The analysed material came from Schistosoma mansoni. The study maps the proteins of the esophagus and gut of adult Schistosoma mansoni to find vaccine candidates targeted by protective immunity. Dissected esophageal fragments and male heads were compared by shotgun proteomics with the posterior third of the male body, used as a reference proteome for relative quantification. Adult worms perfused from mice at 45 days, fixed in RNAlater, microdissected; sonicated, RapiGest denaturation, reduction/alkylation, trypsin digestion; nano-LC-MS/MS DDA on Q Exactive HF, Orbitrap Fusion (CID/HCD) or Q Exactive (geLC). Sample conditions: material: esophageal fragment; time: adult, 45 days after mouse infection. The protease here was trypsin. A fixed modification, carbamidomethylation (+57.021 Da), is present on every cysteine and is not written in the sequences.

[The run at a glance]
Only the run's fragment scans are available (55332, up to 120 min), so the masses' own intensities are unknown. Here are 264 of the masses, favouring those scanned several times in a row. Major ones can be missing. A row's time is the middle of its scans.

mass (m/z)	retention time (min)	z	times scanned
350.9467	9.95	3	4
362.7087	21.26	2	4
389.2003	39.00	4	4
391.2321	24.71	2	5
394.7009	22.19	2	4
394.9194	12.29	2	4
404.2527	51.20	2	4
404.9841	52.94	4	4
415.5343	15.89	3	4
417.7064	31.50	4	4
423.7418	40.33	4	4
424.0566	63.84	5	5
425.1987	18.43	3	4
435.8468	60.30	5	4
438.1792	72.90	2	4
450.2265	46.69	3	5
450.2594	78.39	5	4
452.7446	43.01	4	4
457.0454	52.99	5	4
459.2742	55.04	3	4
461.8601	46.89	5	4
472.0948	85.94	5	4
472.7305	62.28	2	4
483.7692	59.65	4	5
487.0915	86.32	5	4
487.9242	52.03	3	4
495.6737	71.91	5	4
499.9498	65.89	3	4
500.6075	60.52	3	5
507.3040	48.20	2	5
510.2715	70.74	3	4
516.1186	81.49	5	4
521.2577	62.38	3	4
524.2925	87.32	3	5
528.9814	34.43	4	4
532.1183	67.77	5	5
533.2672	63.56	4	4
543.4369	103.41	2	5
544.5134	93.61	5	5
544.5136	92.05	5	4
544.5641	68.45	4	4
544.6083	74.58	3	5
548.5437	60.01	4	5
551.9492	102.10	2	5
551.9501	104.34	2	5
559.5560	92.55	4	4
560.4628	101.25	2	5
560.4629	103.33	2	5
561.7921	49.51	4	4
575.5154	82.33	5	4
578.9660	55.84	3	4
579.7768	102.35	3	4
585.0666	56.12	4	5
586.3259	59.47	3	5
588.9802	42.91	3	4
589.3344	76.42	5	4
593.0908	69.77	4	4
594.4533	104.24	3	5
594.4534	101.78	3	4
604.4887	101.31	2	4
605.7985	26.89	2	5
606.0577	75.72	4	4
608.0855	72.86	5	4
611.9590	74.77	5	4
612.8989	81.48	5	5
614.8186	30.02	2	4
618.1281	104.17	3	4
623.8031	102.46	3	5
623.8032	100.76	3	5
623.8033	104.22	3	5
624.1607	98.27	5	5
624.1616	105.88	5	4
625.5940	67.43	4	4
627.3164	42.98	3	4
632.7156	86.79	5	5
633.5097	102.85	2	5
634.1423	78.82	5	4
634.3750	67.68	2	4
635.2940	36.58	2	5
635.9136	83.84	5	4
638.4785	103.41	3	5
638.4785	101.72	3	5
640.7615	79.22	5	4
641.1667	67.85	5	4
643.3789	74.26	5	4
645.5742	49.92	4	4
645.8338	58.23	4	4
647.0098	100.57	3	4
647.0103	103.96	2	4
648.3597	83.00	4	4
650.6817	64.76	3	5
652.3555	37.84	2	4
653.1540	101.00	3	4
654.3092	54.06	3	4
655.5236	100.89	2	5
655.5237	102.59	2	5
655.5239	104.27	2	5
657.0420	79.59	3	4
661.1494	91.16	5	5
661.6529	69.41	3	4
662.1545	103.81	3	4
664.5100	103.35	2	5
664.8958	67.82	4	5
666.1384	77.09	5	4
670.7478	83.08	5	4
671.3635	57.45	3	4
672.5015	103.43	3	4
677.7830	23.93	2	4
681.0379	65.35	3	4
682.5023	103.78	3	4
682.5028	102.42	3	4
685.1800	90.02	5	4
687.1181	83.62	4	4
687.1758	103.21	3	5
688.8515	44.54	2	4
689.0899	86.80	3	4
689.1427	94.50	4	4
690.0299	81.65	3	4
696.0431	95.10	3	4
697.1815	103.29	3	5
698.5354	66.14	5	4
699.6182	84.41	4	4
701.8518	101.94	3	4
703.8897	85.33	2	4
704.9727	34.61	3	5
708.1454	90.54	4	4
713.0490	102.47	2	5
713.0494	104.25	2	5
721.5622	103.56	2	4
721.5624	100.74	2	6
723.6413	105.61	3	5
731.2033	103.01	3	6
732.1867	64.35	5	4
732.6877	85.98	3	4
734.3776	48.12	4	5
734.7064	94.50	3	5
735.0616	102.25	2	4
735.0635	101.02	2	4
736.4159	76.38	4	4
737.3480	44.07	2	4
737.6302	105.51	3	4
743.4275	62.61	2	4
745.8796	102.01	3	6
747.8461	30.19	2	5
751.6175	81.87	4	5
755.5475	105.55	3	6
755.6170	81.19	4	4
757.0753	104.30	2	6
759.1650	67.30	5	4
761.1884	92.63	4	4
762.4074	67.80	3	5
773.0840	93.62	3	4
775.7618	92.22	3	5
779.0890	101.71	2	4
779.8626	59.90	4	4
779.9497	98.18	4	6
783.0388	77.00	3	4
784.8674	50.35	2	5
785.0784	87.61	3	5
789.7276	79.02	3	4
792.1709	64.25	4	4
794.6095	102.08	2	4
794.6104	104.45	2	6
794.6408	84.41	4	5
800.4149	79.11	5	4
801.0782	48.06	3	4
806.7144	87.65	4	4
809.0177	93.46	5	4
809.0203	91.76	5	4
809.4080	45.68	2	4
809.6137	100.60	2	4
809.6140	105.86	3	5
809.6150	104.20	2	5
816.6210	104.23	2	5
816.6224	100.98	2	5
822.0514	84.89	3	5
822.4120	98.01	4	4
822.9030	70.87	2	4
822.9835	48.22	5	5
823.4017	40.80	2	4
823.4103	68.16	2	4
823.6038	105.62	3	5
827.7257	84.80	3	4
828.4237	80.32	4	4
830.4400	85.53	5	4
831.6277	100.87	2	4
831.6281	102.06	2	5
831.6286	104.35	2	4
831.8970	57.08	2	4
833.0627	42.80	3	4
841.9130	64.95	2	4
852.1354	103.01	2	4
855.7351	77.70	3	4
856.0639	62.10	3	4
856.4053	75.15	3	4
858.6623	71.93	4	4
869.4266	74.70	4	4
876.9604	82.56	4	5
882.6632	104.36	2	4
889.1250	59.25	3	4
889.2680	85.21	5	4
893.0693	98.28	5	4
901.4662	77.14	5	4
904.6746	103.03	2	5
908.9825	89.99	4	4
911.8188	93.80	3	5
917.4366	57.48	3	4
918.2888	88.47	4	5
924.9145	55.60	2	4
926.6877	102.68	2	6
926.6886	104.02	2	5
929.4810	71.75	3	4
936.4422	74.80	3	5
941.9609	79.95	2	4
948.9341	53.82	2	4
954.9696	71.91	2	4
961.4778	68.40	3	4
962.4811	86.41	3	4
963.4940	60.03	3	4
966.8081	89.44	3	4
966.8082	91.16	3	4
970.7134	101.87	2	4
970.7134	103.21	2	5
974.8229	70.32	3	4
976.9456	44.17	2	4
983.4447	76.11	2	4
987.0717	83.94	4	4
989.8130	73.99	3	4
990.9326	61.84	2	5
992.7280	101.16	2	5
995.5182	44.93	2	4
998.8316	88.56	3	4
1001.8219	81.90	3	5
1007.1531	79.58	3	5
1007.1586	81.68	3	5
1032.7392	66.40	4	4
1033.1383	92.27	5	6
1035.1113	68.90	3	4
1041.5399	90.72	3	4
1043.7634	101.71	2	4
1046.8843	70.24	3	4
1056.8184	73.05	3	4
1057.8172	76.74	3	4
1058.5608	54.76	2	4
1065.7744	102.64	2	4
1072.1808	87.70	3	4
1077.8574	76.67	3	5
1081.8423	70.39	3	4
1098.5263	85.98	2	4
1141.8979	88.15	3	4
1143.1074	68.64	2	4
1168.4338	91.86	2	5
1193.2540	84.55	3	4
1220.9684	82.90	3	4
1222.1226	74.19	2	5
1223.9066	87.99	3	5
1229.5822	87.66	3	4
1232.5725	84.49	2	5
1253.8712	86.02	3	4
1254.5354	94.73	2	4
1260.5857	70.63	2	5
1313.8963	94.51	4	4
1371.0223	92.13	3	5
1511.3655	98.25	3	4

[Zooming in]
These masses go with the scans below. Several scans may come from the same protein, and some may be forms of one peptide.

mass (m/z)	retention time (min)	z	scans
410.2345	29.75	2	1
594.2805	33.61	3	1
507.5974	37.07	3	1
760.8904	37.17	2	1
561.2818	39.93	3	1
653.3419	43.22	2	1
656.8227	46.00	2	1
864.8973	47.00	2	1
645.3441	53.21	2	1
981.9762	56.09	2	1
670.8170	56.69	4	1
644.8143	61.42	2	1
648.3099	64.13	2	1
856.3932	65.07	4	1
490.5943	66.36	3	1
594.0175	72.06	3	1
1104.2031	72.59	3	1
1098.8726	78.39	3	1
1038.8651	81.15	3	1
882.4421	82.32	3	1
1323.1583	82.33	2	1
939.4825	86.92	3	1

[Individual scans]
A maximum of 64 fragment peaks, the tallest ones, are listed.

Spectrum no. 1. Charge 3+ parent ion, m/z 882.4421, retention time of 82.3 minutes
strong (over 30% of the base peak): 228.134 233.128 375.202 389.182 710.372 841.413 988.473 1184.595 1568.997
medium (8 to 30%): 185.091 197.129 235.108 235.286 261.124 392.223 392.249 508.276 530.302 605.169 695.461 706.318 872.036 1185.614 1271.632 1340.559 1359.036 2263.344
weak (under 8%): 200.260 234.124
Peak annotations:
185.091: internal-SP
197.129: y3(2+)
228.134: b2
233.128: internal-PY-CO
235.108: internal-AY
261.124: internal-PY
375.202: b3
389.182: internal-PYQ
508.276: y4
710.372: y6
841.413: y7
988.473: y8
1184.595: y10
1271.632: y11
Putative peptide: INFLPYQTAYYSPVFMTTDFVK (90%)

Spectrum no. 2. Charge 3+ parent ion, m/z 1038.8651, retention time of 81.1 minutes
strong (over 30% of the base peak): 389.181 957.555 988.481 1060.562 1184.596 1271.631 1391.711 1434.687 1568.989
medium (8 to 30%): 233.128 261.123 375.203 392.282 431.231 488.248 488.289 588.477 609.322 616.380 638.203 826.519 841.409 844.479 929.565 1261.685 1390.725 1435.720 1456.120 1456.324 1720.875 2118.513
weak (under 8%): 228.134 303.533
Against scan 1, the neutral mass is about 469.27 Da heavier. Recurring here: scan 1's y7, y8, y10 and y11. Moved by the same mass: that scan's b3 to 844.479 (b7 here).
Peak annotations:
228.134: internal-IN
233.128: internal-PY-CO
261.123: internal-PY
375.203: internal-INF
389.181: internal-PYQ
431.231: internal-SPVF
488.289: internal-INFL
609.322: y5
841.409: y7
844.479: b7
929.565: a8
957.555: b8
988.481: y8
1184.596: y10
1271.631: y11
1434.687: y12
Putative peptide: MPLKINFLPYQTAYYSPVFMTTDFVK (90%)

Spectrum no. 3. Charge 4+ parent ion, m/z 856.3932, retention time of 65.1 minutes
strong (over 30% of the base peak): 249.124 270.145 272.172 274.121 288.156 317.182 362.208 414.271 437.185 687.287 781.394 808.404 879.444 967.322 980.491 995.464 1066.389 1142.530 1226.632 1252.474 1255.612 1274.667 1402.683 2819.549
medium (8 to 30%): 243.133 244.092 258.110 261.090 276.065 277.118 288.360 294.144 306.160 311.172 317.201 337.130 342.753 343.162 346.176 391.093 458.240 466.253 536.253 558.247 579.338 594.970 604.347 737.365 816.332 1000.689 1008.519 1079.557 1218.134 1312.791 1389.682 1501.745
Peak annotations:
270.145: b3-H2O
272.172: y2
288.156: b3
391.093: internal-CDD
466.253: y4
579.338: y5
781.394: y7
1008.519: y9
1079.557: y10
1226.632: y11
1389.682: y12
Putative peptide: SVTLCDDTPLCM(+15.99)ADLTSHYFANLSDIGHPR (90%)
Likely co-fragmented peptide: NPVFLFYSEDSPGIK/2 at m/z 856.93, with b3 311.172, y4 414.271, b4 458.240, y9 995.464, y10 1142.530, y11 1255.612, y12 1402.683

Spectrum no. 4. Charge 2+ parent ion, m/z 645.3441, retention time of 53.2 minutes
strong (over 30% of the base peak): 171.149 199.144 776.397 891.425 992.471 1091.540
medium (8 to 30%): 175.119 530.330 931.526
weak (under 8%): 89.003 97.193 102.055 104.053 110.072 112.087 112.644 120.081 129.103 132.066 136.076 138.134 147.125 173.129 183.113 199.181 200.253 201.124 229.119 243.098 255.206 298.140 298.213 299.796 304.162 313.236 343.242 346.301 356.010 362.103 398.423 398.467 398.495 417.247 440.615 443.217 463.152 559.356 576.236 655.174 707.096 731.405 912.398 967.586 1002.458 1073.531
Peak annotations:
102.055: imm(E)
104.053: imm(M)
112.087: imm(R-NH3)
171.149: a2
173.129: internal-VT-CO
175.119: y1
183.113: internal-VT-H2O
199.144: b2
201.124: internal-VT
229.119: internal-DL
298.213: b3
304.162: y2
362.103: internal-DMD
417.247: y3
463.152: internal-TDMD
530.330: y4
776.397: y6
891.425: y7
992.471: y8
1073.531: y9-H2O
1091.540: y9
Putative peptide: VVVTDMDLIER (99%)

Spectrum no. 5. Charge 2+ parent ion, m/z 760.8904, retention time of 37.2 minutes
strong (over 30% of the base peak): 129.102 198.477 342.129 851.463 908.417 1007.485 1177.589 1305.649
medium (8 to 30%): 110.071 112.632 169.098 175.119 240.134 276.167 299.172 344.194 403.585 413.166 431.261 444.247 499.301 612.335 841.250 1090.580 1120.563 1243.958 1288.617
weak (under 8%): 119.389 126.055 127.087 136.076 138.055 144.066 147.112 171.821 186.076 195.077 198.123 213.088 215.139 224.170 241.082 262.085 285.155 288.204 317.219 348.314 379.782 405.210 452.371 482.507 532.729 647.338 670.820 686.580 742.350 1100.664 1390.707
Peak annotations:
175.119: y1
198.123: b2-H2O
262.085: internal-TC
276.167: y2
299.172: internal-QGL
344.194: b3
405.210: y3
647.338: y5
908.417: y7
1007.485: y8
1120.563: y9
1177.589: y10
1288.617: y11-NH3
1305.649: y11
Putative peptide: SKQGLVTCLEETR (99%)

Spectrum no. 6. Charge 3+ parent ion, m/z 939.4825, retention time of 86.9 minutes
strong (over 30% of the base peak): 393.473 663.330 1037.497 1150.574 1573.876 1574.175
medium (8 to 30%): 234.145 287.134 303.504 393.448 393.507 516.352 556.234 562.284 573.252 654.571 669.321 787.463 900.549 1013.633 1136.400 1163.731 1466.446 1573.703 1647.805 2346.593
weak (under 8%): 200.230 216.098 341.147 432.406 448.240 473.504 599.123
Peak annotations:
234.145: y2
287.134: internal-ANT
341.147: b3
448.240: y4
556.234: b5
562.284: y5
663.330: y6
669.321: b6
1037.497: y9
1150.574: y10
1647.805: y15-NH3
Putative peptide: NPENTIGLLSLANTEVLCTLTNDVSK (90%)

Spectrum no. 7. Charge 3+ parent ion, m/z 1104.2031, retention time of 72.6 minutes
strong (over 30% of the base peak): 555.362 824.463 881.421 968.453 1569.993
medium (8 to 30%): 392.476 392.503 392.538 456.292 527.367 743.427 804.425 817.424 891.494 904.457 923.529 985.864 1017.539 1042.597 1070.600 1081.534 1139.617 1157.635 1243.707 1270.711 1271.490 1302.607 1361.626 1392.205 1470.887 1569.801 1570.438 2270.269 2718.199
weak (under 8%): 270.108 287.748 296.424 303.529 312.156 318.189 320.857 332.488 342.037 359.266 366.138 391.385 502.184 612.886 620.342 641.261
Peak annotations:
270.108: internal-GPD
312.156: internal-PDV
359.266: y3
456.292: b4
527.367: a5
555.362: b5
620.342: y5
817.424: y8-CH4SO
824.463: b8
881.421: y8
904.457: y9-CH4SO
923.529: b9
968.453: y9
1017.539: y10-CH4SO
1042.597: a10
1070.600: b10
1081.534: y10
1139.617: b11-H2O
1157.635: b11
1270.711: b12
Putative peptide: RVTVVGPDVFSIGDTSDFSSYISGGM(+15.99)CTLVK (90%)

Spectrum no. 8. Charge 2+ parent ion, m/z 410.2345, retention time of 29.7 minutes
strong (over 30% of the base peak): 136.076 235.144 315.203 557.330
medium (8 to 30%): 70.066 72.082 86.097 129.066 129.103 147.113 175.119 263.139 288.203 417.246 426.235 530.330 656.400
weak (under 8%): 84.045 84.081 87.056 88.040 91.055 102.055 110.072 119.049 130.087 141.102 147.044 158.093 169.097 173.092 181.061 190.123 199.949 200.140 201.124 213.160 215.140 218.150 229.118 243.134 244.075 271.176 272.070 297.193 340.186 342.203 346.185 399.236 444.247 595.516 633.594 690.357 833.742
Peak annotations:
70.066: imm(P)
72.082: imm(V)
84.045: imm(E-H2O)
84.081: imm(K-NH3)
86.097: imm(L/I)
102.055: imm(E)
129.103: y1-H2O
130.087: y1-NH3
136.076: imm(Y)
141.102: internal-PA-CO
147.113: y1
169.097: internal-PA
200.140: y2-H2O
201.124: y2-NH3
213.160: internal-VL
215.140: internal-LE-CO
218.150: y2
235.144: a2
243.134: internal-LE
263.139: b2
297.193: y3-H2O
315.203: y3
340.186: internal-LEP
342.203: internal-VLE
426.235: y4-H2O
444.247: y4
557.330: y5
656.400: y6
Putative peptide: YVLEPAK (99%)

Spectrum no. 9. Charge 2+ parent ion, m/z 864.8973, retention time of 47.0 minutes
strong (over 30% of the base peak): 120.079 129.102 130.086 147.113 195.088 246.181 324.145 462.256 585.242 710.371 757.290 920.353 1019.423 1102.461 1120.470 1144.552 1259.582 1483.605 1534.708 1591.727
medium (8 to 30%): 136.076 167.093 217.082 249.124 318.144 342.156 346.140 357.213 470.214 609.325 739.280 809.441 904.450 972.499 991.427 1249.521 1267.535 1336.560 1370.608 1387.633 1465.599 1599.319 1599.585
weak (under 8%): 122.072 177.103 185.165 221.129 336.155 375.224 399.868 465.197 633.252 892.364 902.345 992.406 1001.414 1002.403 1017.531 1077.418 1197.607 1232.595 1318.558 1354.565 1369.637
Peak annotations:
120.079: imm(F)
129.102: y1-H2O
130.086: y1-NH3
136.076: imm(Y)
147.113: y1
167.093: a2
195.088: b2
217.082: internal-SE
221.129: internal-TF-CO
246.181: y2
249.124: internal-TF
318.144: internal-TFS-H2O
324.145: b3-H2O
336.155: internal-TFS
342.156: b3
357.213: y3-H2O
375.224: y3
462.256: y4
465.197: internal-TFSE
470.214: b4
585.242: b5
609.325: y5
710.371: y6
739.280: b7-H2O
757.290: b7
809.441: y7
892.364: a8
902.345: b8-H2O
920.353: b8
972.499: y8
991.427: a9
1001.414: b9-H2O
1002.403: b9-NH3
1019.423: b9
1102.461: b10-H2O
1120.470: b10
1144.552: y10
1249.521: b11-H2O
1259.582: y11
1267.535: b11
1336.560: b12-H2O
1354.565: b12
1369.637: y12-H2O
1370.608: y12-NH3
1387.633: y12
1465.599: b13-H2O
1483.605: b13
1534.708: y13
1591.727: y14
Putative peptide: HGFQDGDYVTFSEVK (99%)

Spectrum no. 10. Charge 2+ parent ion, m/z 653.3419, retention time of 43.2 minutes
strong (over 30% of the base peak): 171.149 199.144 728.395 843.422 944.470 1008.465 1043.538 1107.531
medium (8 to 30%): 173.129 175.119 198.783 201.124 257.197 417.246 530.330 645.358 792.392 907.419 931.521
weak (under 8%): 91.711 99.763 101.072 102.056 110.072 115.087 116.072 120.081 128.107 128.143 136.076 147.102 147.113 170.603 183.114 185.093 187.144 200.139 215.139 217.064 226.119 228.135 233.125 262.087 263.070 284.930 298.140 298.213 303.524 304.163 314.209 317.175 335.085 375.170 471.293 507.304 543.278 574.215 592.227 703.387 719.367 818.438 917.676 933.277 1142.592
Relative to scan 4, the neutral mass is about 16.00 Da heavier. Recurring here: scan 4's b2, b3, y1, y2, y3 and y4. Shifted by that mass: that scan's y6 to 792.392, y7 to 907.419, y8 to 1008.465, y9 to 1107.531.
Peak annotations:
102.056: imm(E)
171.149: a2
173.129: internal-VT-CO
175.119: y1
183.114: internal-VT-H2O
199.144: b2
201.124: internal-VT
263.070: internal-DM(+15.99)
298.213: b3
304.163: y2
417.246: y3
530.330: y4
645.358: y5
728.395: y6-CH4SO
792.392: y6
843.422: y7-CH4SO
907.419: y7
944.470: y8-CH4SO
1008.465: y8
1043.538: y9-CH4SO
1107.531: y9
Putative peptide: VVVTDM(+15.99)DLIER (99%)

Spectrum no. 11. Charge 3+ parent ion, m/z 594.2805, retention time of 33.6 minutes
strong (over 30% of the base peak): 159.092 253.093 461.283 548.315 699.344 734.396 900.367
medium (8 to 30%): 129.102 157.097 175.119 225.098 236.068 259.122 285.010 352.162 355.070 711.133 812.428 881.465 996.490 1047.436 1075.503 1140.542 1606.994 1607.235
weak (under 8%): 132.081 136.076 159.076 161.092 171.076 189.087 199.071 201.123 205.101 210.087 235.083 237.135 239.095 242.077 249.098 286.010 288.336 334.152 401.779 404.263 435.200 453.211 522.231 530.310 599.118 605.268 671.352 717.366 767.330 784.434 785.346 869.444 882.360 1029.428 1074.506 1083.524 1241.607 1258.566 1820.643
Peak annotations:
159.076: internal-TG
159.092: imm(W)
161.092: internal-TS-CO
171.076: internal-TS-H2O
175.119: y1
189.087: internal-TS
201.123: internal-VT
225.098: a2
235.083: b2-H2O
237.135: internal-HV
253.093: b2
334.152: b3-H2O
352.162: b3
404.263: y3
435.200: b4-H2O
453.211: b4
461.283: y4
522.231: b5-H2O
530.310: y5-H2O
548.315: y5
717.366: y6-NH3
734.396: y6
767.330: b8-H2O
785.346: b8
881.465: y7
882.360: b9-H2O
900.367: b9
996.490: y8
1029.428: b10-H2O
1047.436: b10
1083.524: y9
1140.542: y10
1241.607: y11
Putative peptide: DHVTSTGSDFWSGTKR (99%)

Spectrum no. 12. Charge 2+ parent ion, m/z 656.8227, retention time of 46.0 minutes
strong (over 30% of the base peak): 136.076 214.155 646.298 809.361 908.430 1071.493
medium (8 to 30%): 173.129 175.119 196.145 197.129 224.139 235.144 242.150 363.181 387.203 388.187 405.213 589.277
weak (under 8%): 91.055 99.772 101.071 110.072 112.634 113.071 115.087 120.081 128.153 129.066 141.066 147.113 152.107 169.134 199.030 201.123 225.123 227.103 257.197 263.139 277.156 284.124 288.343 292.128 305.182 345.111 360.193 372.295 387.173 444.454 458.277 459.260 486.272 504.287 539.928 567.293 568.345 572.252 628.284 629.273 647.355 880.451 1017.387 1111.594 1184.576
Peak annotations:
101.071: a1
136.076: imm(Y)
175.119: y1
214.155: a2
224.139: b2-H2O
225.123: b2-NH3
227.103: internal-PE
235.144: internal-YV-CO
242.150: b2
263.139: internal-YV
277.156: internal-LY
284.124: internal-GPE
363.181: y3
387.203: b3-H2O
388.187: b3-NH3
405.213: b3
486.272: b4-H2O
504.287: b4
572.252: y5-NH3
589.277: y5
628.284: y6-H2O
629.273: y6-NH3
646.298: y6
809.361: y7
908.430: y8
1071.493: y9
1184.576: y10
Putative peptide: QLYVYGPEGMR (99%)

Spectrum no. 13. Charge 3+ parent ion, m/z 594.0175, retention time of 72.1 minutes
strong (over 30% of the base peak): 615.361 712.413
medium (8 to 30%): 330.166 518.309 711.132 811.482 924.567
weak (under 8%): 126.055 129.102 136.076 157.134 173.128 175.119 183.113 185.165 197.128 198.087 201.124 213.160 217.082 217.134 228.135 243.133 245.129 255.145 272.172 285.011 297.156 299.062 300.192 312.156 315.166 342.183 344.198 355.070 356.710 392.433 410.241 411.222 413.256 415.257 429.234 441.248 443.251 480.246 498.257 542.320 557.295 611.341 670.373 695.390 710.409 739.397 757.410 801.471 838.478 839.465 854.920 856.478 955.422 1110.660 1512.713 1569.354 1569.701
Peak annotations:
173.128: a2
175.119: y1
183.113: b2-H2O
185.165: internal-IV-CO
197.128: internal-VP
201.124: b2
213.160: internal-IV
217.082: internal-SE
217.134: internal-PF-CO
228.135: internal-VQ
243.133: internal-EI
245.129: internal-PF
255.145: y2-NH3
272.172: y2
297.156: internal-VQS-H2O
300.192: internal-SVI
312.156: b3-H2O
315.166: internal-VQS
330.166: b3
342.183: internal-PPF
344.198: internal-PFV
356.710: y6(2+)
415.257: a4
429.234: internal-SEIV
441.248: internal-VPPF
443.251: b4
518.309: y4
542.320: b5
615.361: y5
670.373: b6
695.390: y6-NH3
712.413: y6
739.397: b7-H2O
757.410: b7
811.482: y7
856.478: b8
924.567: y8
1110.660: y10
Putative peptide: ISEIVQSVIVPPFVPR (99%)

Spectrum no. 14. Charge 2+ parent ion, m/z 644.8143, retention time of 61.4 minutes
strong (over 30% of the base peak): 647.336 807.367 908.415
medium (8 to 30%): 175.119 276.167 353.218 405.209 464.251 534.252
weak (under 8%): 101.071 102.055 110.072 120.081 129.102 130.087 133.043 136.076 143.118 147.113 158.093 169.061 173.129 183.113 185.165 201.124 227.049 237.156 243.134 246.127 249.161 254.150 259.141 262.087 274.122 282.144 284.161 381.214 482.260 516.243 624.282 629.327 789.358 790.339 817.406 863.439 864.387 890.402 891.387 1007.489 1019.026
Against scan 5, the neutral mass is about 232.15 Da lighter. Recurring here: scan 5's y1, y2, y3, y5, y7 and y8.
Peak annotations:
101.071: imm(Q)
102.055: imm(E)
133.043: imm(C(cam))
158.093: y1-NH3
169.061: b2
173.129: internal-VT-CO
175.119: y1
183.113: internal-VT-H2O
201.124: internal-VT
243.134: internal-LE
246.127: internal-CL-CO
254.150: a3
259.141: y2-NH3
262.087: internal-TC
274.122: internal-CL
276.167: y2
282.144: b3
353.218: a4
381.214: b4
405.209: y3
464.251: b5-H2O
482.260: b5
516.243: y4-H2O
534.252: y4
624.282: b6-H2O
629.327: y5-H2O
647.336: y5
789.358: y6-H2O
790.339: y6-NH3
807.367: y6
890.402: y7-H2O
891.387: y7-NH3
908.415: y7
1007.489: y8
Putative peptide: (-17.03)-QGLVTCLEETR (99%)

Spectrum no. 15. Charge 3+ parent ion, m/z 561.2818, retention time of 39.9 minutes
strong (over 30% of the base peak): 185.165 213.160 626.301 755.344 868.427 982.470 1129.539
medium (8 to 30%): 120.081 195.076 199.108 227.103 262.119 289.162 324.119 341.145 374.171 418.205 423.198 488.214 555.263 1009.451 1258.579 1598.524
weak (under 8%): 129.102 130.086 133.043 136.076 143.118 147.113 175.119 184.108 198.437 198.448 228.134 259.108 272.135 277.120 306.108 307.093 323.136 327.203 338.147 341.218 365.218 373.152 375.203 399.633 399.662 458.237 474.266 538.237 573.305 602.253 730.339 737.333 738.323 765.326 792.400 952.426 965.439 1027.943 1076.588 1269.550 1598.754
Peak annotations:
120.081: imm(F)
175.119: y1
185.165: a2
199.108: internal-PE-CO
213.160: b2
227.103: internal-PE
228.134: internal-IN
259.108: internal-EF-H2O
262.119: internal-FN
272.135: y2-NH3
277.120: internal-EF
289.162: y2
323.136: internal-NPE-H2O
327.203: b3
338.147: internal-EAH
341.145: internal-NPE
374.171: internal-PEF
375.203: internal-FNI
418.205: y3
488.214: internal-NPEF
538.237: y4-NH3
555.263: y4
626.301: y5
730.339: internal-PEFNIE
737.333: y6-H2O
738.323: y6-NH3
755.344: y6
868.427: y7
965.439: y8-NH3
982.470: y8
1129.539: y9
1258.579: y10
Putative peptide: VINPEFNIEAHENR (99%)

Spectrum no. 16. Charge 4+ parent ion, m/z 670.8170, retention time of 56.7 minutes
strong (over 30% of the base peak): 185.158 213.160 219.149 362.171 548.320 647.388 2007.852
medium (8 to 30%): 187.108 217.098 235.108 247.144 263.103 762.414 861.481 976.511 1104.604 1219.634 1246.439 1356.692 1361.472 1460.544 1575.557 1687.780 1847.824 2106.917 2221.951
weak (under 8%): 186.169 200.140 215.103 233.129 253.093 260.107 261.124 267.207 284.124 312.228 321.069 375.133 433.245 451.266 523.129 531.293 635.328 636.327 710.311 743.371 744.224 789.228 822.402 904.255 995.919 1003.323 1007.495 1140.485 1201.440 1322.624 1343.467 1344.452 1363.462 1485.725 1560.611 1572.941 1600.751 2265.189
Peak annotations:
187.108: internal-DV-CO
213.160: b2
215.103: internal-DV
219.149: internal-VF-CO
233.129: internal-PY-CO
235.108: internal-FD-CO
247.144: internal-VF
253.093: internal-HD
260.107: internal-VC
261.124: internal-PY
263.103: internal-FD
312.228: b3
321.069: internal-CC
362.171: internal-VFD
375.133: internal-DVC
451.266: y3
523.129: internal-CCSD
531.293: y4-NH3
548.320: y4
647.388: y5
743.371: y12(2+)
762.414: y6
861.481: y7
976.511: y8
995.919: y16-NH3(2+)
1104.604: y9
1219.634: y10
1356.692: y11
1485.725: y12
1600.751: y13
1687.780: y14
1847.824: y15
2007.852: y16
2106.917: y17
2221.951: y18
Putative peptide: VLVFDVCCSDEHDKDVDVPYIR (99%)

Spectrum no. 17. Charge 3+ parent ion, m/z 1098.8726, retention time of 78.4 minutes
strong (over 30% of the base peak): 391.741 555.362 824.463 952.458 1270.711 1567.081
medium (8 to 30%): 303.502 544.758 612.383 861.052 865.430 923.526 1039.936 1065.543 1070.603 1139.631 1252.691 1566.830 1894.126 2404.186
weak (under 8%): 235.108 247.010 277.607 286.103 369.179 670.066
Compared with scan 7, the neutral mass is about 15.99 Da lighter. The peaks in common include scan 7's b5, b8, b9, b10 and b12. Moved by the same mass: that scan's y8 to 865.430, y9 to 952.458, y10 to 1065.543.
Peak annotations:
235.108: internal-FS
369.179: internal-VGPD
555.362: b5
612.383: b6
824.463: b8
865.430: y8
923.526: b9
952.458: y9
1065.543: y10
1070.603: b10
1139.631: b11-H2O
1270.711: b12
Putative peptide: RVTVVGPDVFSIGDTSDFSSYISGGMCTLVK (90%)

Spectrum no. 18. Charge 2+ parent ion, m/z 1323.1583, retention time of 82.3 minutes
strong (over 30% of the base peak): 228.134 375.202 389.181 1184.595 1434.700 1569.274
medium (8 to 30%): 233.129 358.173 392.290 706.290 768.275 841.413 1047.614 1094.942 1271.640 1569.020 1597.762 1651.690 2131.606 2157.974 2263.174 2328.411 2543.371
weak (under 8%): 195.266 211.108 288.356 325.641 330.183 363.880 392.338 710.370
Same neutral mass as scan 1, in a different charge state and at about the same time. Shared peaks include that scan's b2, b3, y6, y7, y10 and y11.
Peak annotations:
211.108: b2-NH3
228.134: b2
358.173: b3-NH3
375.202: b3
389.181: internal-PYQ
710.370: y6
841.413: y7
1184.595: y10
1271.640: y11
1434.700: y12
1597.762: y13
Putative peptide: INFLPYQTAYYSPVFMTTDFVK (90%)

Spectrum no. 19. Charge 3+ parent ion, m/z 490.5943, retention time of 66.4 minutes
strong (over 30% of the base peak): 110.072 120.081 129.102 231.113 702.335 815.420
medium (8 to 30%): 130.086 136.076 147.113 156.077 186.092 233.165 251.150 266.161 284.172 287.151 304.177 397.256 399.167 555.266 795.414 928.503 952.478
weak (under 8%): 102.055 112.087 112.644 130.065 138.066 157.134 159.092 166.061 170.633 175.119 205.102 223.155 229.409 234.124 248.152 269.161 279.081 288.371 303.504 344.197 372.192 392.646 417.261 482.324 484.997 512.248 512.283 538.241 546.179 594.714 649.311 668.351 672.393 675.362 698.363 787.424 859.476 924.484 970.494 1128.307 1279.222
Peak annotations:
110.072: imm(H)
112.087: imm(R-NH3)
120.081: imm(F)
129.102: y1-H2O
130.086: y1-NH3
147.113: y1
159.092: imm(W)
223.155: internal-IH-CO
231.113: a2
251.150: internal-IH
266.161: y2-H2O
284.172: y2
304.177: internal-FR
344.197: a3
372.192: b3
397.256: y3
399.167: internal-PWD
417.261: internal-LFR
512.248: internal-PWDI
512.283: y4
555.266: internal-RPWD
649.311: internal-PWDIH
675.362: b5
698.363: y5
795.414: y6
Putative peptide: (-17.03)-QFLFRPWDIHK (99%)

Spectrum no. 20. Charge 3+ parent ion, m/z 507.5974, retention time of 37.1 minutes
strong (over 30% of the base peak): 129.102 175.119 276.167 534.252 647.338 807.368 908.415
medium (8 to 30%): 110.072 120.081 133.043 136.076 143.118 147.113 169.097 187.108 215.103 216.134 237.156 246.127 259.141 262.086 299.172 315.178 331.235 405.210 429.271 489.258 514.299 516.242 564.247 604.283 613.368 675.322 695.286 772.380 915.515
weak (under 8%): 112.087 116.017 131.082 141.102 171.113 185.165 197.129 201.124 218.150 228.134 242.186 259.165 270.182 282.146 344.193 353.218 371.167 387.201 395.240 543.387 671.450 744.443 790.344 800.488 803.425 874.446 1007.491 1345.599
The same neutral mass as scan 5, at another charge and at about the same time. Shared peaks include scan 5's b3, y1, y2, y3, y5, y7 and y8.
Peak annotations:
112.087: imm(R-NH3)
133.043: imm(C(cam))
143.118: internal-GL-CO
171.113: internal-GL
175.119: y1
201.124: internal-VT
216.134: b2
259.141: y2-NH3
262.086: internal-TC
270.182: internal-GLV
276.167: y2
299.172: internal-QGL
344.193: b3
387.201: y3-H2O
405.210: y3
514.299: b5
516.242: y4-H2O
534.252: y4
613.368: b6
647.338: y5
790.344: y6-NH3
807.368: y6
874.446: b8
908.415: y7
1007.491: y8
Putative peptide: SKQGLVTCLEETR (98%)
Likely co-fragmented peptide: VDEQIVLAK/2 at m/z 507.80, with y1 147.113, b2 215.103, y2 218.150, y3 331.235, y5 543.387, y6 671.450, y7 800.488, y8 915.515

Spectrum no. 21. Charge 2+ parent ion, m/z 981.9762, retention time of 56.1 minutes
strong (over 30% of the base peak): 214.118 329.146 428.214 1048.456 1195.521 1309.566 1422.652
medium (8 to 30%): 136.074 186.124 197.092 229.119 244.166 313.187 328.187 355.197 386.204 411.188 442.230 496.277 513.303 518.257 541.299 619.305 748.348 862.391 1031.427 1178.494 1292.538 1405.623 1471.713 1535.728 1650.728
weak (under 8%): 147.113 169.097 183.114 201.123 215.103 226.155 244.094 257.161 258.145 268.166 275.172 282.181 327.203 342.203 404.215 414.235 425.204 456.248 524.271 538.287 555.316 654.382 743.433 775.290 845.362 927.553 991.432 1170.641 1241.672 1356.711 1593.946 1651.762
Peak annotations:
147.113: y1
186.124: a2
197.092: b2-NH3
214.118: b2
215.103: internal-VD
244.094: internal-EN
257.161: y2-H2O
258.145: y2-NH3
275.172: y2
313.187: b3
328.187: internal-VDI
329.146: internal-NVD
342.203: internal-DII
386.204: y3-H2O
404.215: y3
411.188: b4-NH3
428.214: b4
442.230: internal-NVDI
456.248: internal-DIIN
513.303: a5
518.257: y4
524.271: b5-NH3
541.299: b5
619.305: y5
654.382: b6
748.348: y6
845.362: y7-NH3
862.391: y7
991.432: y8
1031.427: y9-NH3
1048.456: y9
1178.494: y10-NH3
1195.521: y10
1292.538: y11-NH3
1309.566: y11
1405.623: y12-NH3
1422.652: y12
1535.728: y13
Putative peptide: VNVDIINFGENETNEQK (99%)
Likely co-fragmented peptide: LDYTDDANEAIKEIEPK/2 at m/z 982.48, with b2 229.119, y2 244.166, y6 743.433, y8 927.553, y10 1170.641, y11 1241.672

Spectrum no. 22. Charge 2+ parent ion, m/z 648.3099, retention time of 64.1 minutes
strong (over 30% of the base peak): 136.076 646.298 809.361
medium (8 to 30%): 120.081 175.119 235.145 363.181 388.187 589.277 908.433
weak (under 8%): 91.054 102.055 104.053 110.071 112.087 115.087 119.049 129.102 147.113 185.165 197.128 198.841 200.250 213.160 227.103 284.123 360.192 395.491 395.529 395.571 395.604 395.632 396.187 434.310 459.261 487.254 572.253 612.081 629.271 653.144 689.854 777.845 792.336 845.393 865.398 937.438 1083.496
Compared with scan 12, the neutral mass is about 17.03 Da lighter. Recurring here: that scan's y1, y3, y5, y6, y7 and y8. Shifted by that mass: scan 12's b3 to 388.187, b4 to 487.254.
Peak annotations:
102.055: imm(E)
104.053: imm(M)
112.087: imm(R-NH3)
136.076: imm(Y)
175.119: y1
197.128: a2
227.103: internal-PE
284.123: internal-GPE
360.192: a3
363.181: y3
388.187: b3
459.261: a4
487.254: b4
572.253: y5-NH3
589.277: y5
629.271: y6-NH3
646.298: y6
792.336: y7-NH3
809.361: y7
908.433: y8
Putative peptide: (-17.03)-QLYVYGPEGMR (99%)

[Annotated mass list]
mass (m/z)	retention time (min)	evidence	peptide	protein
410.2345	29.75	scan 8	YVLEPAK	E1 ubiquitin-activating enzyme (A0A3Q0KRK3)
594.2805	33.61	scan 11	DHVTSTGSDFWSGTKR	E1 ubiquitin-activating enzyme (A0A3Q0KRK3)
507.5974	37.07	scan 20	SKQGLVTCLEETR	E1 ubiquitin-activating enzyme (A0A3Q0KRK3)
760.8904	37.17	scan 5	SKQGLVTCLEETR	E1 ubiquitin-activating enzyme (A0A3Q0KRK3)
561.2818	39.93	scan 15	VINPEFNIEAHENR	E1 ubiquitin-activating enzyme (A0A3Q0KRK3)
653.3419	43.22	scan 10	VVVTDM(+15.99)DLIER	E1 ubiquitin-activating enzyme (A0A3Q0KRK3)
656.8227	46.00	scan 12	QLYVYGPEGMR	E1 ubiquitin-activating enzyme (A0A3Q0KRK3)
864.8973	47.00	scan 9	HGFQDGDYVTFSEVK	E1 ubiquitin-activating enzyme (A0A3Q0KRK3)
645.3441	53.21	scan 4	VVVTDMDLIER	E1 ubiquitin-activating enzyme (A0A3Q0KRK3)
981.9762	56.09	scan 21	VNVDIINFGENETNEQK	26S proteasome non-ATPase regulatory subunit 4 (O17453)
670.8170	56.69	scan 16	VLVFDVCCSDEHDKDVDVPYIR	E1 ubiquitin-activating enzyme (A0A3Q0KRK3)
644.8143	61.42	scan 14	(-17.03)-QGLVTCLEETR	E1 ubiquitin-activating enzyme (A0A3Q0KRK3)
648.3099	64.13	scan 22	(-17.03)-QLYVYGPEGMR	E1 ubiquitin-activating enzyme (A0A3Q0KRK3)
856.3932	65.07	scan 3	SVTLCDDTPLCM(+15.99)ADLTSHYFANLSDIGHPR	E1 ubiquitin-activating enzyme (A0A3Q0KRK3)
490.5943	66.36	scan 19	(-17.03)-QFLFRPWDIHK	E1 ubiquitin-activating enzyme (A0A3Q0KRK3)
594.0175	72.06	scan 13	ISEIVQSVIVPPFVPR	E1 ubiquitin-activating enzyme (A0A3Q0KRK3)
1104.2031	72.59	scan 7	RVTVVGPDVFSIGDTSDFSSYISGGM(+15.99)CTLVK	E1 ubiquitin-activating enzyme (A0A3Q0KRK3)
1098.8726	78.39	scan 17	RVTVVGPDVFSIGDTSDFSSYISGGMCTLVK	E1 ubiquitin-activating enzyme (A0A3Q0KRK3)
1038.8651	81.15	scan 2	MPLKINFLPYQTAYYSPVFMTTDFVK	E1 ubiquitin-activating enzyme (A0A3Q0KRK3)
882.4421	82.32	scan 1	INFLPYQTAYYSPVFMTTDFVK	E1 ubiquitin-activating enzyme (A0A3Q0KRK3)
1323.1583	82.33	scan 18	INFLPYQTAYYSPVFMTTDFVK	E1 ubiquitin-activating enzyme (A0A3Q0KRK3)
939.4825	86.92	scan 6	NPENTIGLLSLANTEVLCTLTNDVSK	26S proteasome non-ATPase regulatory subunit 4 (O17453)

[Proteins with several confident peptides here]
- Scans 1, 2, 3, 4, 5, 7, 8, 9, 10, 11, 12, 13, 14, 15, 16, 17, 18, 19, 20 and 22: 15 peptides of E1 ubiquitin-activating enzyme (A0A3Q0KRK3). These scans cover residues 52-62, 92-121, 222-249, 261-317, 499-509, 515-525, 537-550, 732-747, 787-802 and 1029-1057 of its 1057 residues.
- Scans 6 and 21: 2 peptides of 26S proteasome non-ATPase regulatory subunit 4 (O17453). These scans cover residues 44-69 and 135-151 of its 420 residues.